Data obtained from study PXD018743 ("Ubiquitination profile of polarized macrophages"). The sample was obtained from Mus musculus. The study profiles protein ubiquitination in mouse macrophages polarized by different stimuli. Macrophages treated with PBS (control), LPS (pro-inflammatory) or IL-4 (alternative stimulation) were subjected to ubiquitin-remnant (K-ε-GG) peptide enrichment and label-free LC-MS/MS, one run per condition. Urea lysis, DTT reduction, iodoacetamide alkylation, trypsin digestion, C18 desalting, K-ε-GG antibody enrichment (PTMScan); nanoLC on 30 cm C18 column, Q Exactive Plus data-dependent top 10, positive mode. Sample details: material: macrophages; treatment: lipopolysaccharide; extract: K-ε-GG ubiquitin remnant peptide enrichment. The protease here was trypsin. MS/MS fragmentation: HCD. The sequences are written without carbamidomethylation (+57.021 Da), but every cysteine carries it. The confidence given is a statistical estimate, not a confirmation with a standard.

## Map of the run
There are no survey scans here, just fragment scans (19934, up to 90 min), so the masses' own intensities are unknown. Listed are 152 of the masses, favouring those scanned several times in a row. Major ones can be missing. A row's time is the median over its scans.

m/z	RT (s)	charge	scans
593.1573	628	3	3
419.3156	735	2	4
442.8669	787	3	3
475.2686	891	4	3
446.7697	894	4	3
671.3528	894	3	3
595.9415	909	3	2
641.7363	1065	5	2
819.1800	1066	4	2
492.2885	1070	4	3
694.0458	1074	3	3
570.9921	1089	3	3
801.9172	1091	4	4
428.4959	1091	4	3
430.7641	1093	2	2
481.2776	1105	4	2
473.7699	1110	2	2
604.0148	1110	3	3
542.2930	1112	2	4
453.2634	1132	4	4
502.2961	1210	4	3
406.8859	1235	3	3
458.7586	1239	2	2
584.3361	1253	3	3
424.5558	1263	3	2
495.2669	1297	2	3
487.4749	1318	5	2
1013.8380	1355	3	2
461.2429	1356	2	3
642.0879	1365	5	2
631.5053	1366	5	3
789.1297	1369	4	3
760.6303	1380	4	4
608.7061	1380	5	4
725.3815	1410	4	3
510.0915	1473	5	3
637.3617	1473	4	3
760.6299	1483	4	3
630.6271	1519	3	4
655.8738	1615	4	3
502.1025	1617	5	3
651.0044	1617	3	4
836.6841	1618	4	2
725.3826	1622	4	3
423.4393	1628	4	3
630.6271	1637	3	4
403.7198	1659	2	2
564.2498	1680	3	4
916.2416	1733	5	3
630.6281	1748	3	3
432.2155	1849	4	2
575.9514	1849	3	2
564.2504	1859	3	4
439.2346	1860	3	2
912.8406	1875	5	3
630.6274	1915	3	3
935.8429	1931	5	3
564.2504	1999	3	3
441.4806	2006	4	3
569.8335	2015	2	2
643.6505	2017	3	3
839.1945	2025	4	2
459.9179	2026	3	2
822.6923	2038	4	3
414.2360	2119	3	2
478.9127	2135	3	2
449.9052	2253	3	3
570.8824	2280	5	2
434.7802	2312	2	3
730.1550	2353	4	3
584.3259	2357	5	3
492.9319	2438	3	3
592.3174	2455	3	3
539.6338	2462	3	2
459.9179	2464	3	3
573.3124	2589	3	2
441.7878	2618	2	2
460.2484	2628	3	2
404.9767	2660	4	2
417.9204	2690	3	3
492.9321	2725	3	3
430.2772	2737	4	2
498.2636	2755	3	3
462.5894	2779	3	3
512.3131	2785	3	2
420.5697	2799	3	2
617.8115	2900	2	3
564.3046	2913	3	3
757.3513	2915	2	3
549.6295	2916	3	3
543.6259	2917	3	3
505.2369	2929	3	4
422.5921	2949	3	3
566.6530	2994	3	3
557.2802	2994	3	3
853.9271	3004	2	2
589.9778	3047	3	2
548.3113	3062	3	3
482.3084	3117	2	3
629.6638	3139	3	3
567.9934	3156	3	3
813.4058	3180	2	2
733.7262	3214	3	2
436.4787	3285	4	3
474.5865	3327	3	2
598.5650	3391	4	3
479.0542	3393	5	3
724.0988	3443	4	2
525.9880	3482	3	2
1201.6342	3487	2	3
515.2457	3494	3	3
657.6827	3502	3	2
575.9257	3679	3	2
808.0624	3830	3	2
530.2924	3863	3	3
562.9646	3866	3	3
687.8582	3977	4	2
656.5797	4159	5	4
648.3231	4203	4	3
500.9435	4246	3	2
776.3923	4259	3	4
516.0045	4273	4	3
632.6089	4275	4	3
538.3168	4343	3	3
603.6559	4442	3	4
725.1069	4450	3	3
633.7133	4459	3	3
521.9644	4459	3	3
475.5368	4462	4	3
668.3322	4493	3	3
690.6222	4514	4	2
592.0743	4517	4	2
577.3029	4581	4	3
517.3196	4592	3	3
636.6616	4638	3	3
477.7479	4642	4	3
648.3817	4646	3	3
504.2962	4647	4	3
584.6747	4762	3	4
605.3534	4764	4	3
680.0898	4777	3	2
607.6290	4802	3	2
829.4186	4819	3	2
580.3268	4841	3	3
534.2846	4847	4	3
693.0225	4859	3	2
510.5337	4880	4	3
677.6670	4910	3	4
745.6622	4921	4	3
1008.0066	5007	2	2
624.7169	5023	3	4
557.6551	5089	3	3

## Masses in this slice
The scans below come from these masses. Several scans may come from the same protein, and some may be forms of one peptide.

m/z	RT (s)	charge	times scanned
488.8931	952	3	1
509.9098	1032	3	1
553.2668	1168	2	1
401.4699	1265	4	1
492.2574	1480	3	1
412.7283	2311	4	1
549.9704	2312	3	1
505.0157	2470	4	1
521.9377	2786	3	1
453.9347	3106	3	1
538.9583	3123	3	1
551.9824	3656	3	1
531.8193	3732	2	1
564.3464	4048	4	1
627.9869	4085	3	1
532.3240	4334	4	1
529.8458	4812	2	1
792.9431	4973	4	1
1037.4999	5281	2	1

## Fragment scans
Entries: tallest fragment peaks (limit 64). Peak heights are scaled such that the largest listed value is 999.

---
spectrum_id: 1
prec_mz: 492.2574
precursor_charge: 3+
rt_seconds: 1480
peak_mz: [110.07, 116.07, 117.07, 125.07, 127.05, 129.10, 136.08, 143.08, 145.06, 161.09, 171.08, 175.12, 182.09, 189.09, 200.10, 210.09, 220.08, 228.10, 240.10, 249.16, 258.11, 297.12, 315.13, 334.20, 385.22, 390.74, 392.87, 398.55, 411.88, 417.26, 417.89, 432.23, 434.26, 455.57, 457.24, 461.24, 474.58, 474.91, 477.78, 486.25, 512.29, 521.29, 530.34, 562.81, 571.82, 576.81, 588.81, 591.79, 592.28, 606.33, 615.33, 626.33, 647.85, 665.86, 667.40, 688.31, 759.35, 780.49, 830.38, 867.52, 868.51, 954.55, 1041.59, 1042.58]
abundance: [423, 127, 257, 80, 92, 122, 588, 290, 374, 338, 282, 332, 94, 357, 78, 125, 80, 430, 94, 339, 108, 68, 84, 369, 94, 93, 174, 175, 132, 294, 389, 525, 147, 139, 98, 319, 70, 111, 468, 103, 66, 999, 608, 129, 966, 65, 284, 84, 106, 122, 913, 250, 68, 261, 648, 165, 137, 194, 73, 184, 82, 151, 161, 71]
Assignments: y_1 +R = 175.12, y_2 +K(gg) = 417.26, y_3 +L = 530.34, y_4 +H = 667.40, y_4 2+ = 334.20, y_5 +L = 780.49, y_5 2+ = 390.74, y_6 +S = 867.52, y_6 2+ = 434.26, y_7 +S = 954.55, y_7 2+ = 477.78, y_8 +S = 1041.59, y_8 2+ = 521.29, y_9 2+ +T = 571.82, y_10 2+ +S = 615.33, y_11 2+ +T = 665.86, b_2 +GS = 145.06, y_8-H2O 2+ = 512.29, y_9-H2O 2+ = 562.81, y_10-H2O 2+ = 606.33, b_2-H2O = 127.05, b_3-H2O = 228.10, b_4-H2O = 315.13, a_2 = 117.07, precursor-H2O 3+ = 486.25, internal ST-CO = 161.09, internal ST-H2O = 171.08, internal ST = 189.09, Imm-H = 110.07
Leading candidate: GSTSTSSSLHLK(gg)R 99%

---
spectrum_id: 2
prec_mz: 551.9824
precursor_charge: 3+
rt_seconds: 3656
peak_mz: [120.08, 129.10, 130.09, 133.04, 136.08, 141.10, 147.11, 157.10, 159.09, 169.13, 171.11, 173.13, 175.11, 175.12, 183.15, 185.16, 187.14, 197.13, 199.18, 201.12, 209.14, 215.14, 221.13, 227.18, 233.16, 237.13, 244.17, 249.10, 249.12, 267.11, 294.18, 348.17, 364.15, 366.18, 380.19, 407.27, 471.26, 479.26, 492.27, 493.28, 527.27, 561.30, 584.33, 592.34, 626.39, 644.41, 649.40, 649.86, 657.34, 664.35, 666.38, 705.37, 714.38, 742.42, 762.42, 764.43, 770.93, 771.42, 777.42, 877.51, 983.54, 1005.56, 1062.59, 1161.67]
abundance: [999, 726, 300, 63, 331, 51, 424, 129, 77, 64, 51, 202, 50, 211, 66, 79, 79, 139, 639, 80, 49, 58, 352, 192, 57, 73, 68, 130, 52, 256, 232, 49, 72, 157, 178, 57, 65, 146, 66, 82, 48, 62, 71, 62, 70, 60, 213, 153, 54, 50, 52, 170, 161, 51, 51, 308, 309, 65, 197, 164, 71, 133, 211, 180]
Assignments: y_1 +K = 147.11, y_2 +F = 294.18, y_3 +L = 407.27, y_4 +K(gg) = 649.40, y_5 +D = 764.43, y_6 +L = 877.51, y_8 +GQ = 1062.59, y_9 +V = 1161.67, y_10 2+ +H = 649.86, y_11 2+ +E = 714.38, y_12 2+ +L = 770.93, b_2 +LL = 227.18, b_4 +EH = 493.28, b_5 +V = 592.34, b_7 +GQ = 777.42, y_1-H2O = 129.10, y_1-NH3 = 130.09, y_11-H2O 2+ = 705.37, y_12-NH3 2+ = 762.42, a_2 = 199.18, internal VG = 157.10, internal HV-CO = 209.14, internal HV = 237.13, internal EH-H2O = 249.10, internal EH = 267.11, internal EHV-H2O = 348.17, internal EHV = 366.18, internal LEH = 380.19, internal LDK(gg) = 471.26, internal LEHV = 479.26, Imm-F = 120.08
Leading candidate: LLEHVGQLDK(gg)LFK 99%

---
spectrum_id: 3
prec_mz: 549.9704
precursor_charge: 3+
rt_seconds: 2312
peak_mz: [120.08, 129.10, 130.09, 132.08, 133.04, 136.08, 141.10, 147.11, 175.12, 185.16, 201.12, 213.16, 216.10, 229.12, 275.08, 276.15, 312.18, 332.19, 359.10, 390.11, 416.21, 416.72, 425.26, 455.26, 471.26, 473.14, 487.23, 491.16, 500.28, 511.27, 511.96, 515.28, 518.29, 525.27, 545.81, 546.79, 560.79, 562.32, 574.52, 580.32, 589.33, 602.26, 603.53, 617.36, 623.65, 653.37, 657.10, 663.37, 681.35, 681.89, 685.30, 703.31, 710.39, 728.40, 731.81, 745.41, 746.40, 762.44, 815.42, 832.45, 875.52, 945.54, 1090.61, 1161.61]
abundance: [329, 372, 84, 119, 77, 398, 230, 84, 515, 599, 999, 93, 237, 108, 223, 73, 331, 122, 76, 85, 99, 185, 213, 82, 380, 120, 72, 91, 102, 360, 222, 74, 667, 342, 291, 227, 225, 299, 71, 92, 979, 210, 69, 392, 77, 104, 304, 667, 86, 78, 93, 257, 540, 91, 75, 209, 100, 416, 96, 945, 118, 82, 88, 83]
Assignments: y_1 +R = 175.12, y_2 +H = 312.18, y_3 +L = 425.26, y_4 +H = 562.32, y_5 +T = 663.37, y_5 2+ = 332.19, y_6 +V = 762.44, y_7 +L = 875.52, y_9 +SQ = 1090.61, y_9 2+ = 545.81, y_10 2+ +S = 589.33, y_11 2+ +K(gg) = 710.39, b_2 +DL = 229.12, b_3 +K(gg) = 471.26, y_6-NH3 = 745.41, y_10-H2O 2+ = 580.32, b_12-H2O 2+ = 728.40, a_2 = 201.12, internal LV-CO = 185.16, internal LV = 213.16, internal SQ = 216.10, internal SSQL = 416.21
Leading candidate: DLK(gg)SSQLVTHLHR 99%

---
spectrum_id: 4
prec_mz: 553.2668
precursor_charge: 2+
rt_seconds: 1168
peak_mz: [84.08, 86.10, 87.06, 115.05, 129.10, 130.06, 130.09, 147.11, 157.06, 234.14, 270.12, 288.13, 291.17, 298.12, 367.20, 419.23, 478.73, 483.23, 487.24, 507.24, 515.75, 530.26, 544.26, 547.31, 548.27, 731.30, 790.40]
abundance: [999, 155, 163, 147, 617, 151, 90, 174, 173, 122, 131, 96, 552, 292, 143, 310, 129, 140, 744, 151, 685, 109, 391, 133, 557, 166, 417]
Assignments: y_1 +K = 147.11, y_2 +S = 234.14, y_3 +G = 291.17, y_4 +Q = 419.23, y_5 +E = 548.27, y_6 +K(gg) = 790.40, y_1-H2O = 129.10, y_1-NH3 = 130.09, y_5-H2O = 530.26, b_2-H2O = 298.12, a_2 = 288.13, precursor-H2O 2+ = 544.26, Imm-K-NH3 = 84.08
Leading candidate: EWK(gg)EQGSK 99%

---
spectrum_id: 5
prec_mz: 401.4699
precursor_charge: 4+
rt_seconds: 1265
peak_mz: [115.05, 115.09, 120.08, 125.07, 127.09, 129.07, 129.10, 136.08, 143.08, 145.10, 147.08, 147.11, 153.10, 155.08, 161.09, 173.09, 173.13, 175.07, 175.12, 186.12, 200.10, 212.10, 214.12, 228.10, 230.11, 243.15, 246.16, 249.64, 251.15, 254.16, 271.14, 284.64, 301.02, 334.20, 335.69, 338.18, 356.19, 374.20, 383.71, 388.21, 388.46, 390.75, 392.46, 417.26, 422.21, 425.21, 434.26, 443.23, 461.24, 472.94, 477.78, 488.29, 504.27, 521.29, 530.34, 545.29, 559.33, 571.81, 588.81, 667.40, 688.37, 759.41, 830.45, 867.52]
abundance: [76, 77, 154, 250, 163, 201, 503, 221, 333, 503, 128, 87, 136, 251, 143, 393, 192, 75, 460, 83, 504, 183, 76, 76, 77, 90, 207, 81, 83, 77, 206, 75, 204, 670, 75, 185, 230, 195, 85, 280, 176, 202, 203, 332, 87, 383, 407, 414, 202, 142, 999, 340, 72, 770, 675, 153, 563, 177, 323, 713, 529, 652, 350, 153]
Against scan 1, the neutral mass is about 128.10 Da heavier. The peaks in common include that scan's y_4, y_4 2+, y_5 2+, y_6, y_6 2+, y_7 2+, y_8 2+ and y_9 2+.
Assignments: y_1 +R = 175.12, y_2 +K(gg) = 417.26, y_3 +L = 530.34, y_4 +H = 667.40, y_4 2+ = 334.20, y_5 2+ +L = 390.75, y_6 +S = 867.52, y_6 2+ = 434.26, y_7 2+ +S = 477.78, y_8 2+ +S = 521.29, y_9 2+ +T = 571.81, b_2 +KG = 186.12, b_4 +ST = 374.20, b_5 +S = 461.24, b_4-H2O = 356.19, b_5-H2O = 443.23, internal SLH = 338.18, internal SSLH = 425.21
Leading candidate: KGSTSTSSSLHLK(gg)R 99%

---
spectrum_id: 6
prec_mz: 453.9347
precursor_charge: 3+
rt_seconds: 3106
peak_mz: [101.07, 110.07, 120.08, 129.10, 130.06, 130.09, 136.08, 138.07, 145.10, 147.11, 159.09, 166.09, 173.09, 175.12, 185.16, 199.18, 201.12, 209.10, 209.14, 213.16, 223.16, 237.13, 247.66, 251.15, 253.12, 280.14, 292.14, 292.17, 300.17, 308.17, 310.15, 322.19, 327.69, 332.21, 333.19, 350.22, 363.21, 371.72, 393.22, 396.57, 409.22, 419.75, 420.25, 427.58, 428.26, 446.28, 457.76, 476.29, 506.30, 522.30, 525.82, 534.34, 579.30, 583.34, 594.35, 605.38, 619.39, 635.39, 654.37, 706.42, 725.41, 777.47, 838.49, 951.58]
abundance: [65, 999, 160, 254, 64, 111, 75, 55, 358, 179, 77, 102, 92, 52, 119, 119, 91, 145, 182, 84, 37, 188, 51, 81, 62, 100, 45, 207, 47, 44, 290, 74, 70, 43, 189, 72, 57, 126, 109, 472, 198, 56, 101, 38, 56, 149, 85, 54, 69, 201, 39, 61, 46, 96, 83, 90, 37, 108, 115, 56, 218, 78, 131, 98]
Assignments: y_1 +K = 147.11, y_2 +W = 333.19, y_3 +L = 446.28, y_4 +H = 583.34, y_4 2+ = 292.17, y_5 +A = 654.37, y_5 2+ = 327.69, y_6 +A = 725.41, y_6 2+ = 363.21, y_7 +I = 838.49, y_7 2+ = 419.75, y_8 +L = 951.58, y_8 2+ = 476.29, y_9 2+ +V = 525.82, y_10 2+ +H = 594.35, y_10 3+ = 396.57, y_11 3+ +A = 420.25, b_2 +TA = 173.09, b_3 +H = 310.15, b_4 +V = 409.22, b_5 +L = 522.30, b_6 +I = 635.39, b_7 +A = 706.42, b_9 2+ +AH = 457.76, y_1-H2O = 129.10, y_1-NH3 = 130.09, y_3-H2O = 428.26, b_3-H2O = 292.14, a_2 = 145.10, internal VL-CO = 185.16, internal AH = 209.10, internal HV-CO = 209.14, internal VL = 213.16, internal HL-CO = 223.16, internal HV = 237.13, internal HL = 251.15, internal AAH = 280.14, internal LW = 300.17, internal AHV = 308.17, internal AHL = 322.19, internal HVL = 350.22, internal IAAH = 393.22, Imm-H = 110.07, Imm-W = 159.09
Leading candidate: TAHVLIAAHLWK 99%

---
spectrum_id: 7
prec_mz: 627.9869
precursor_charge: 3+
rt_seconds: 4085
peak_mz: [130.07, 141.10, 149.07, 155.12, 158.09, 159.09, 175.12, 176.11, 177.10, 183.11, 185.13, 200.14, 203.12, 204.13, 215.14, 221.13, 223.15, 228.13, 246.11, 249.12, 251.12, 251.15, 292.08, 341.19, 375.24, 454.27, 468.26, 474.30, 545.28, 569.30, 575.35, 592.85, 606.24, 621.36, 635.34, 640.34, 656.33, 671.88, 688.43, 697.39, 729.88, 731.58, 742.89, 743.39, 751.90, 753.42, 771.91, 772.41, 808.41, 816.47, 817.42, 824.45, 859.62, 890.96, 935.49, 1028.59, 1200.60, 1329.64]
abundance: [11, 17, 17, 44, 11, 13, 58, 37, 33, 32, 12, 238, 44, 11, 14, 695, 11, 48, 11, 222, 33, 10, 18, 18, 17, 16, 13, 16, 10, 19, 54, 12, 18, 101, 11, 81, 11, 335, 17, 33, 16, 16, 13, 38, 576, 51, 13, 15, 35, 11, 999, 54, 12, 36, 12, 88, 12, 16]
Assignments: y_1 +R = 175.12, y_3 +SL = 375.24, y_4 +V = 474.30, y_5 +T = 575.35, y_6 +L = 688.43, y_9 +PGW = 1028.59, y_10 2+ +R = 592.85, y_11 2+ +G = 621.36, y_12 2+ +T = 671.88, y_13 2+ +C = 751.90, y_14 2+ +M = 817.42, y_14 3+ = 545.28, y_15 2+ +F = 890.96, b_2 +TF = 249.12, y_1-NH3 = 158.09, y_13-H2O 2+ = 742.89, y_13-NH3 2+ = 743.39, y_14-H2O 2+ = 808.41, a_2 = 221.13, internal LT = 215.14, internal MC = 292.08, Imm-W = 159.09
Leading candidate: TFMCTGRPGWLTVSLR 99%

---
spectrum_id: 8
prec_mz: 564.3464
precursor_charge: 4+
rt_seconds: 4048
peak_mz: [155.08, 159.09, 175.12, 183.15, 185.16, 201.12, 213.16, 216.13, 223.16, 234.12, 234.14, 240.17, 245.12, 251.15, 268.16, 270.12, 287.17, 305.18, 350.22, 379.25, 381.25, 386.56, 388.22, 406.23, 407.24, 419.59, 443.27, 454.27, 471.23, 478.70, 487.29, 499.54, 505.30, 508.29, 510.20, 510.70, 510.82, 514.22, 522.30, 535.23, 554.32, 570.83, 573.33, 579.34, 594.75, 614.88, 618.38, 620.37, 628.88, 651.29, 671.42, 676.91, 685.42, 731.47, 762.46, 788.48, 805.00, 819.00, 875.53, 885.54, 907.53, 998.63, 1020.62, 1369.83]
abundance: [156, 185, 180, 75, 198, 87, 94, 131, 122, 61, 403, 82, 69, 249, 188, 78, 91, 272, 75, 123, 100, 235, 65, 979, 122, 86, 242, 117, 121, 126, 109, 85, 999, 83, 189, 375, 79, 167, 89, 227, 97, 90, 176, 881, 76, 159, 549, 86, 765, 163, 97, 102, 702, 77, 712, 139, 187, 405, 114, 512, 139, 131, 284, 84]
Assignments: y_2 +SK = 234.14, y_3 +A = 305.18, y_4 +T = 406.23, y_5 +V = 505.30, y_6 +L = 618.38, y_7 +L = 731.47, y_8 +G = 788.48, y_9 +P = 885.54, y_9 2+ = 443.27, y_10 +L = 998.63, b_3 +KIH = 379.25, b_9 = 907.53, b_9 2+ = 454.27, b_10 +L = 1020.62, b_10 2+ = 510.82, b_11 2+ +H = 579.34, b_11 3+ = 386.56, b_12 2+ +V = 628.88, b_12 3+ = 419.59, b_13 +L = 1369.83, b_13 2+ = 685.42, b_15 2+ +PG = 762.46, b_16 2+ +L = 819.00, b_17 2+ +L = 875.53, y_2-H2O = 216.13, y_3-H2O = 287.17, y_4-H2O = 388.22, y_5-H2O = 487.29, b_11-NH3 2+ = 570.83, b_13-NH3 2+ = 676.91, internal PG = 155.08, internal VL-CO = 185.16, internal VT = 201.12, internal VL = 213.16, internal IH-CO = 223.16, internal IH = 251.15, internal LPG = 268.16, internal LHV = 350.22, internal LPGL = 381.25
Leading candidate: KIHLGSVTALHVLPGLLVTASK 99%

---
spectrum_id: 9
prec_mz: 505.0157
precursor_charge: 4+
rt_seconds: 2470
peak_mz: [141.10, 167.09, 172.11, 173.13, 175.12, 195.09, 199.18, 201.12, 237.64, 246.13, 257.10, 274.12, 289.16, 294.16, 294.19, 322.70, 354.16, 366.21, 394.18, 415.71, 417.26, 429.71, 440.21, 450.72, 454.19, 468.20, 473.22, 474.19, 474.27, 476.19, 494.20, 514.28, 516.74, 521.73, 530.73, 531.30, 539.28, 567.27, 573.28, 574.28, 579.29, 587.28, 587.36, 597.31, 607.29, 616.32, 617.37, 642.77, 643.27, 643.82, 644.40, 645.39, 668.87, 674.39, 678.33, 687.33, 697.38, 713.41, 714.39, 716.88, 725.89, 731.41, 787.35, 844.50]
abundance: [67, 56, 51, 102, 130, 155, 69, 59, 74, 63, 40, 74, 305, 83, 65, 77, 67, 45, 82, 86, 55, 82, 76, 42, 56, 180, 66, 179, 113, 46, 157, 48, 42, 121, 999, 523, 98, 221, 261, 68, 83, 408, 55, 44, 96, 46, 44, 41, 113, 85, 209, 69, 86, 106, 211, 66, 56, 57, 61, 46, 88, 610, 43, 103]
Assignments: y_1 +R = 175.12, y_2 +N = 289.16, y_3 +K(gg) = 531.30, y_4 2+ +L = 322.70, y_5 +S = 731.41, y_5 2+ = 366.21, y_6 +L = 844.50, y_12 2+ = 725.89, b_2 +LC = 274.12, b_4 +GH = 468.20, b_5 +V = 567.27, b_8 2+ +PGH = 429.71, b_9 2+ +S = 473.22, b_10 2+ +D = 530.73, b_10 3+ = 354.16, b_11 2+ +I = 587.28, b_12 2+ +L = 643.82, b_13 2+ +S = 687.33, y_3-NH3 = 514.28, y_5-H2O = 713.41, y_5-NH3 = 714.39, y_12-H2O 2+ = 716.88, b_10-H2O 2+ = 521.73, b_13-H2O 2+ = 678.33, a_2 = 246.13, a_4 = 440.21, a_5 = 539.28, internal GH-CO = 167.09, internal LS-CO = 173.13, internal GH = 195.09, internal LS = 201.12, internal GHV = 294.16, internal CGHV = 454.19, internal PGHSD = 494.20, internal PGHSDI = 607.29
Leading candidate: LCGHVPGHSDILSLK(gg)NR 99%

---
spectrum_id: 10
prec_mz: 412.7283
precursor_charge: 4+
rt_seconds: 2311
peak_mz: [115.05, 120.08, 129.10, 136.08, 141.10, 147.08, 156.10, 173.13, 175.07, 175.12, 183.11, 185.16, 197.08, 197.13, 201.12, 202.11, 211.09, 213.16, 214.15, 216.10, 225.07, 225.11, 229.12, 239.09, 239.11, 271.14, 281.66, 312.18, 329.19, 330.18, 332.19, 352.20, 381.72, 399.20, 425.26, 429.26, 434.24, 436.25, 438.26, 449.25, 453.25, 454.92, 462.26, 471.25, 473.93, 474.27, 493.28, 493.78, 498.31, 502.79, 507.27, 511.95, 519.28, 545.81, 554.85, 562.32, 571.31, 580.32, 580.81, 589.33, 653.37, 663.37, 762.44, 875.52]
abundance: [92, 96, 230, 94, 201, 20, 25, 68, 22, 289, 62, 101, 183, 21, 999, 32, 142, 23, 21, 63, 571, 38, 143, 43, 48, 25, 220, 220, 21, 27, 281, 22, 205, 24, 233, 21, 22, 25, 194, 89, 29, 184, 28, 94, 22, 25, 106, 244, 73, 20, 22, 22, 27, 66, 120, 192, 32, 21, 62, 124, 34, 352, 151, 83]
The same neutral mass as scan 3, in a different charge state and at about the same time. The peaks in common include scan 3's y_3, y_4, y_5, y_5 2+, y_6, y_7, y_9 2+ and y_10 2+.
Assignments: y_1 +R = 175.12, y_2 +H = 312.18, y_3 +L = 425.26, y_4 +H = 562.32, y_4 2+ = 281.66, y_5 +T = 663.37, y_5 2+ = 332.19, y_6 +V = 762.44, y_6 2+ = 381.72, y_7 +L = 875.52, y_7 2+ = 438.26, y_9 2+ +SQ = 545.81, y_10 2+ +S = 589.33, y_11 3+ +K(gg) = 473.93, b_2 +DL = 229.12, b_3 +K(gg) = 471.25, y_7-H2O 2+ = 429.26, y_8-H2O 2+ = 493.28, y_8-NH3 2+ = 493.78, y_10-H2O 2+ = 580.32, y_10-NH3 2+ = 580.81, b_3-H2O = 453.25, a_2 = 201.12, internal SS-CO = 147.08, internal SS = 175.07, internal LV-CO = 185.16, internal LV = 213.16, internal SQ = 216.10, internal TH = 239.11, internal K(gg)S = 330.18, internal THL = 352.20, y_11 3+ 13C = 474.27
Leading candidate: DLK(gg)SSQLVTHLHR 99%

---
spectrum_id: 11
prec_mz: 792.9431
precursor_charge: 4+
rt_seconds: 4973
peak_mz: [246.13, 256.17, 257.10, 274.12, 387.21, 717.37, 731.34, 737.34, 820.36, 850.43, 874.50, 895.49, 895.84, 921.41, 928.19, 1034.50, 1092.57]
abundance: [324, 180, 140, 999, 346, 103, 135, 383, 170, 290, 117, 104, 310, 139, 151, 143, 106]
Assignments: y_7 = 820.36, y_8 +T = 921.41, y_9 +L = 1034.50, y_13 2+ = 717.37, y_27 3+ = 928.19, b_2 +IC = 274.12, b_3 +I = 387.21, a_2 = 246.13
Leading candidate: ICIVGPNGVGKSTLLLLLTGKLTPTNGEM(ox)R 60%

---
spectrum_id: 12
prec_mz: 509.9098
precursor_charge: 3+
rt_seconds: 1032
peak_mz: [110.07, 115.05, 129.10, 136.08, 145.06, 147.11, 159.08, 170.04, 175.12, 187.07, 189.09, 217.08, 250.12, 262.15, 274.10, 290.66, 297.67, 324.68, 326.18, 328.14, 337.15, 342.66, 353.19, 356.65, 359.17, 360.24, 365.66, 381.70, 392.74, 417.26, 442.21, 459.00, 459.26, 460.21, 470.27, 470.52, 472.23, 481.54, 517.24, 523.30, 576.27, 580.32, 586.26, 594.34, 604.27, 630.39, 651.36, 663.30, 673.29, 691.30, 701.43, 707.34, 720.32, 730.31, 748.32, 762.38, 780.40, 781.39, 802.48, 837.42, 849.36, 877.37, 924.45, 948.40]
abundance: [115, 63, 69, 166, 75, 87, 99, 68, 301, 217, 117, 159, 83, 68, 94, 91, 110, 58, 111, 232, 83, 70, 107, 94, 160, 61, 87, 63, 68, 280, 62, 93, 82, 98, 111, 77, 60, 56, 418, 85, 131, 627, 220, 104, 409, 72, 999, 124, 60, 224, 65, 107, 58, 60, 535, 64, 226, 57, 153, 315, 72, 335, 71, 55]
Assignments: y_1 +R = 175.12, y_2 +K(gg) = 417.26, y_3 +Y = 580.32, y_3 2+ = 290.66, y_4 +A = 651.36, y_4 2+ = 326.18, y_5 +E = 780.40, y_6 +G = 837.42, y_7 +S = 924.45, b_3 +RSD = 359.17, b_4 +T = 460.21, b_5 +G = 517.24, b_6 +S = 604.27, b_7 +S = 691.30, b_8 +G = 748.32, b_9 +E = 877.37, b_10 +A = 948.40, y_5-H2O = 762.38, y_5-H2O 2+ = 381.70, y_10-H2O 2+ = 576.27, b_4-H2O = 442.21, b_5-H2O 2+ = 250.12, b_6-H2O = 586.26, b_7-H2O = 673.29, b_7-H2O 2+ = 337.15, b_8-H2O = 730.31, b_8-H2O 2+ = 365.66, a_7 = 663.30, a_8 = 720.32, a_9 = 849.36, internal GS = 145.06, internal TG = 159.08, internal GE = 187.07, internal DT-CO = 189.09, internal DT = 217.08, internal DTG = 274.10, Imm-Y = 136.08
Leading candidate: RSDTGSSGEAYK(gg)R 99%

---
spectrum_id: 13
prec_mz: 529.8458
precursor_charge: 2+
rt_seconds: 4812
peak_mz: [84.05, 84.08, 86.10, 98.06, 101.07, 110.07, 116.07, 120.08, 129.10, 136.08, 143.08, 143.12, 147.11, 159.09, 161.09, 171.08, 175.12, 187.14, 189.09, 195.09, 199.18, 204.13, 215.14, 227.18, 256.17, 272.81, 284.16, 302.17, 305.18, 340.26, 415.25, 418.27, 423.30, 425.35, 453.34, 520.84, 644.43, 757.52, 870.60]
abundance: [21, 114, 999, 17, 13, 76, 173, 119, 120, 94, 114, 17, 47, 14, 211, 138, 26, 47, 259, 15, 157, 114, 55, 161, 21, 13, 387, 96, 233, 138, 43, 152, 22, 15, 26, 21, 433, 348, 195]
Assignments: y_1 +K = 147.11, y_2 +G = 204.13, y_3 +T = 305.18, y_4 +L = 418.27, y_6 +LL = 644.43, y_7 +L = 757.52, y_8 +L = 870.60, b_2 +ST = 189.09, b_3 +L = 302.17, b_4 +L = 415.25, y_1-H2O = 129.10, b_2-H2O = 171.08, b_3-H2O = 284.16, a_2 = 161.09, precursor-H2O 2+ = 520.84, internal TL-CO = 187.14, internal LL-CO = 199.18, internal TL = 215.14, internal LL = 227.18, internal LLL = 340.26, internal LLLL = 453.34, Imm-K-NH3 = 84.08, Imm-L/I = 86.10
Leading candidate: STLLLLLTGK 99%

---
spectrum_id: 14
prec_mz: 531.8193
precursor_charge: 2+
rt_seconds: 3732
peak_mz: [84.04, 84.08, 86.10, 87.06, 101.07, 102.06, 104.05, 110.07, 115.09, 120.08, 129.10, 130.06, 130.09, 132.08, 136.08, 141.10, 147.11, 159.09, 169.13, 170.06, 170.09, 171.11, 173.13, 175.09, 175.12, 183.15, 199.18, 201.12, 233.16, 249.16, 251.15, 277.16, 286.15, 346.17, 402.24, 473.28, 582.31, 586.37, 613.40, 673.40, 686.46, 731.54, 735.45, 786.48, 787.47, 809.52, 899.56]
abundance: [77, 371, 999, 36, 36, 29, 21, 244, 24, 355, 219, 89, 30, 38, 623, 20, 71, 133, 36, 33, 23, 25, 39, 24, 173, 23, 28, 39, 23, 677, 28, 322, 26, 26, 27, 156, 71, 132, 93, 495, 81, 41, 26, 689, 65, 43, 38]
Assignments: y_1 +R = 175.12, y_3 +VQ = 402.24, y_4 +A = 473.28, y_5 +L = 586.37, y_6 +S = 673.40, y_7 +L = 786.48, y_8 +L = 899.56, b_2 +YL = 277.16, y_2-NH3 = 286.15, a_2 = 249.16, internal AV = 171.11, internal LS-CO = 173.13, internal LS = 201.12, Imm-Q-NH3 = 84.04, Imm-L/I = 86.10, Imm-Q = 101.07, Imm-Y = 136.08
Leading candidate: YLLSLAVQR 99%

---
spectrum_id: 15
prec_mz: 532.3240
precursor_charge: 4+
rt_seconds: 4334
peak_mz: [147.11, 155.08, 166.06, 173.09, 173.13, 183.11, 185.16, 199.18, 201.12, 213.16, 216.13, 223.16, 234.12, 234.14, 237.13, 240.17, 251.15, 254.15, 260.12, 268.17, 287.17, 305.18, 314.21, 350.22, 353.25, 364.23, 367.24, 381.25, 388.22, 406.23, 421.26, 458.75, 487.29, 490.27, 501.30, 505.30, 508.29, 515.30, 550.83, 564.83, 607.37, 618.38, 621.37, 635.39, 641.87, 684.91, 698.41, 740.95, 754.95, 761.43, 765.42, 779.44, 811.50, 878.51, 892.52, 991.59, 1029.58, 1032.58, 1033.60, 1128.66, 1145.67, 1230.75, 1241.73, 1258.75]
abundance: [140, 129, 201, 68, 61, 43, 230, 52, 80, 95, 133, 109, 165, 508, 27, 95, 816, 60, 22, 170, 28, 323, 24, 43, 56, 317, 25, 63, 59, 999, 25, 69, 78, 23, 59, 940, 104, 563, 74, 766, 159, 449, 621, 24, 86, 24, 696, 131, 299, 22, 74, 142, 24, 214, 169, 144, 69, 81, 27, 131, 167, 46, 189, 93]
Relative to scan 8, this peptide measures about 128.09 Da lighter. The peaks in common include that scan's y_2, y_3, y_4, y_5 and y_6. Shifted by that mass, divided by the ion's charge: scan 8's b_3 to 251.15 (b_2 here), b_9 to 779.44 (b_8 here), b_10 to 892.52 (b_9 here), b_11 2+ to 515.30 (b_10 2+ here), b_12 2+ to 564.83 (b_11 2+ here).
Assignments: y_1 +K = 147.11, y_2 +S = 234.14, y_3 +A = 305.18, y_4 +T = 406.23, y_5 +V = 505.30, y_6 +L = 618.38, b_2 +IH = 251.15, b_3 +L = 364.23, b_4 +G = 421.26, b_5 +S = 508.29, b_8 +VTA = 779.44, b_9 +L = 892.52, b_10 +H = 1029.58, b_10 2+ = 515.30, b_11 +V = 1128.66, b_11 2+ = 564.83, b_12 +L = 1241.73, b_12 2+ = 621.37, b_14 2+ +PG = 698.41, b_15 2+ +L = 754.95, b_16 2+ +L = 811.50, y_2-H2O = 216.13, y_3-H2O = 287.17, y_4-H2O = 388.22, y_5-H2O = 487.29, b_5-H2O = 490.27, b_8-H2O = 761.43, a_2 = 223.16, internal PG = 155.08, internal TA = 173.09, internal VT-CO = 173.13, internal VT-H2O = 183.11, internal VL-CO = 185.16, internal VT = 201.12, internal VL = 213.16, internal HV = 237.13, internal TAS = 260.12, internal LPG = 268.17, internal LVT = 314.21, internal LHV = 350.22, internal VLPG = 367.24, internal LPGL = 381.25
Leading candidate: IHLGSVTALHVLPGLLVTASK 99%

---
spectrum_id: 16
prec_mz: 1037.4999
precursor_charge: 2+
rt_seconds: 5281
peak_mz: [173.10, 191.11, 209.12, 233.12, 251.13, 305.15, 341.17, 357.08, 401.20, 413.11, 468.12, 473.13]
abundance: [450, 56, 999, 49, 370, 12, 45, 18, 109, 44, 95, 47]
Assignments: no ion series assigned
Leading candidate: not identified

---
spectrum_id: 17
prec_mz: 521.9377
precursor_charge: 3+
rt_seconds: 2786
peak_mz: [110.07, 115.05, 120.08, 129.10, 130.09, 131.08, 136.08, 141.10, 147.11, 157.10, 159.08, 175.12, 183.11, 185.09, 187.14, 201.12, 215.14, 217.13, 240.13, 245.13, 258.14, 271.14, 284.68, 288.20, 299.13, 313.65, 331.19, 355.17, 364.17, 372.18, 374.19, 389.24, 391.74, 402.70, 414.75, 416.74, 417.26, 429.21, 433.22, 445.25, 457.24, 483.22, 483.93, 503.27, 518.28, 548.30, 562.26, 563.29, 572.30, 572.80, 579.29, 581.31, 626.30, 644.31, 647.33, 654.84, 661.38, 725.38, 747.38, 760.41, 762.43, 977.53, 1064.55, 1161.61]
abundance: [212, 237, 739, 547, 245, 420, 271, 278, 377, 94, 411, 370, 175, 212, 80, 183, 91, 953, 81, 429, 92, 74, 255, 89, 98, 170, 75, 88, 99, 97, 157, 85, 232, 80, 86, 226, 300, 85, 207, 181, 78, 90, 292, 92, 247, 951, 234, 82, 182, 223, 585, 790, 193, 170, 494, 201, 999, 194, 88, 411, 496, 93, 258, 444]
Assignments: y_1 +R = 175.12, y_2 +K(gg) = 417.26, y_3 +M = 548.30, y_4 +L = 661.38, y_4 2+ = 331.19, y_5 +T = 762.43, y_8 +SNT = 1064.55, y_9 +P = 1161.61, y_9 2+ = 581.31, y_10 2+ +F = 654.84, b_2 +AS = 159.08, y_9-H2O 2+ = 572.30, y_9-NH3 2+ = 572.80, a_2 = 131.08, internal SP-CO = 157.10, internal SP = 185.09, internal TL-CO = 187.14, internal TL = 215.14, internal PF-CO = 217.13, internal PF = 245.13, internal PSN = 299.13, internal SPFP = 429.21, internal PFPSNT = 644.31, Imm-F = 120.08
Leading candidate: ASPFPSNTTLMK(gg)R 99%

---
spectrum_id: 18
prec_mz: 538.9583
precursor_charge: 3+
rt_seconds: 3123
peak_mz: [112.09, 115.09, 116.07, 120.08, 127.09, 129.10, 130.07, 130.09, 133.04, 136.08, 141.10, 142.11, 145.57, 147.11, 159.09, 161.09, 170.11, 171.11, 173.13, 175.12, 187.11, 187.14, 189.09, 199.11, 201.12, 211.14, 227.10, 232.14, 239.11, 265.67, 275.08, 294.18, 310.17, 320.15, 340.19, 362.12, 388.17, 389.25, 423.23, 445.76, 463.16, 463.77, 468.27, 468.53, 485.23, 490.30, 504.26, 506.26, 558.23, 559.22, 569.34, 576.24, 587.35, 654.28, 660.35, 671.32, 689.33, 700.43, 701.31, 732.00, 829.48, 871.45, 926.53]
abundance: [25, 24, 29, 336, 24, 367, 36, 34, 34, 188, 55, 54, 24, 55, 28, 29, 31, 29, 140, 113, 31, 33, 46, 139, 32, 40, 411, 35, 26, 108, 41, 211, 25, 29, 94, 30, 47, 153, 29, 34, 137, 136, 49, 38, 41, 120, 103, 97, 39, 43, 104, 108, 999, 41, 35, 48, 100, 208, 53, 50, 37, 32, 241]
Assignments: y_1 +K = 147.11, y_2 +K(gg) = 389.25, y_3 +T = 490.30, y_4 +P = 587.35, y_4 2+ = 294.18, y_5 +L = 700.43, y_6 +E = 829.48, y_7 +P = 926.53, y_7 2+ = 463.77, b_2 +TS = 189.09, b_4 +NC = 463.16, b_5 +L = 576.24, b_6 +L = 689.33, y_1-H2O = 129.10, y_1-NH3 = 130.09, y_4-H2O = 569.34, b_5-H2O = 558.23, b_5-NH3 = 559.22, b_6-H2O = 671.32, a_2 = 161.09, internal PT-CO = 171.11, internal PT = 199.11, internal LP = 211.14, internal PE = 227.10, internal NC = 275.08, internal LPE = 340.19, internal SNC = 362.12, internal NCL = 388.17, Imm-C(cam) = 133.04
Leading candidate: TSNCLLPELPTK(gg)K 90%

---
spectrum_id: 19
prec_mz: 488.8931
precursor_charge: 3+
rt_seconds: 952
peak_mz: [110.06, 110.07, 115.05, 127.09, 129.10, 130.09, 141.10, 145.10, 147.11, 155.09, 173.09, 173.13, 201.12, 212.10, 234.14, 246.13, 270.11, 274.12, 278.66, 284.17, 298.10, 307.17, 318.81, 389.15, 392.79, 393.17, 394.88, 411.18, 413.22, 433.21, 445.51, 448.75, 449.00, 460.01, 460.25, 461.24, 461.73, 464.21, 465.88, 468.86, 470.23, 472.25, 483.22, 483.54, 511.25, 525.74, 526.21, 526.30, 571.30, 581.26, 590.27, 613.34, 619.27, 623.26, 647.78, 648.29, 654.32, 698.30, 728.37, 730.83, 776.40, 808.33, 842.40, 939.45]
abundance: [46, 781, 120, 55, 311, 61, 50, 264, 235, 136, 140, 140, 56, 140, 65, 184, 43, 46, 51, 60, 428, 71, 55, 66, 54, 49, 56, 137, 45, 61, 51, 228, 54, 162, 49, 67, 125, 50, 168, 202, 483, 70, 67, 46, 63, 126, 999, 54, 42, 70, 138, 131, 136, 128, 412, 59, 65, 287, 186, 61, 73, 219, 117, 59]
Assignments: y_1 +K = 147.11, y_2 +H = 284.17, y_4 +SK(gg) = 613.34, y_4 2+ = 307.17, y_5 +D = 728.37, y_6 +N = 842.40, y_7 2+ +P = 470.23, b_2 +HC = 298.10, b_3 +I = 411.18, b_4 +D = 526.21, b_5 +P = 623.26, y_1-H2O = 129.10, y_1-NH3 = 130.09, y_7-H2O 2+ = 461.24, y_7-NH3 2+ = 461.73, b_3-H2O = 393.17, a_2 = 270.11, precursor-NH3 3+ = 483.22, internal PN = 212.10, internal CI-CO = 246.13, internal CI = 274.12, internal CID = 389.15, Imm-H = 110.07
Leading candidate: HCIDPNDSK(gg)HK 99%

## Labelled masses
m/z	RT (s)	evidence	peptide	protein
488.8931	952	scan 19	HCIDPNDSK(gg)HK	Ptges3
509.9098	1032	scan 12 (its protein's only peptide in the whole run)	RSDTGSSGEAYK(gg)R	Parl (rests on one peptide)
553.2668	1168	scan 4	EWK(gg)EQGSK	Dhcr24
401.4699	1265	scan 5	KGSTSTSSSLHLK(gg)R	Tep1
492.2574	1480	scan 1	GSTSTSSSLHLK(gg)R	Tep1
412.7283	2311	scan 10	DLK(gg)SSQLVTHLHR	Bhlhe40
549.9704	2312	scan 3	DLK(gg)SSQLVTHLHR	Bhlhe40
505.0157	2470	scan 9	LCGHVPGHSDILSLK(gg)NR	Tep1
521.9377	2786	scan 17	ASPFPSNTTLMK(gg)R	Tep1
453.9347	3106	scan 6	TAHVLIAAHLWK	Tep1
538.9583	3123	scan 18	TSNCLLPELPTK(gg)K	Tep1
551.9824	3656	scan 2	LLEHVGQLDK(gg)LFK	Tep1
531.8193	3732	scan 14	YLLSLAVQR	Tep1
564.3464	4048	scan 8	KIHLGSVTALHVLPGLLVTASK	Tep1
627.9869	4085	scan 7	TFMCTGRPGWLTVSLR	Dhcr24
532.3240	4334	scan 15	IHLGSVTALHVLPGLLVTASK	Tep1
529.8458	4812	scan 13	STLLLLLTGK	Abcf1
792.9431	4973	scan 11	ICIVGPNGVGKSTLLLLLTGKLTPTNGEM(ox)R (uncertain)	Abcf1, if the peptide is right
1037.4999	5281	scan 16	unknown	-

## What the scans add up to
- Scans 1, 2, 5, 6, 8, 9, 14, 15, 17 and 18: 10 peptides of Telomerase protein component 1 (Tep1, P97499). These scans cover residues 4-20, 146-158, 590-602, 777-785, 861-873, 1522-1533, 2358-2371 and 2554-2575 of its 2629 residues.
- Scans 4 and 7: 2 peptides of Delta(24)-sterol reductase (Dhcr24, Q8VCH6). These scans cover residues 80-103 of its 516 residues.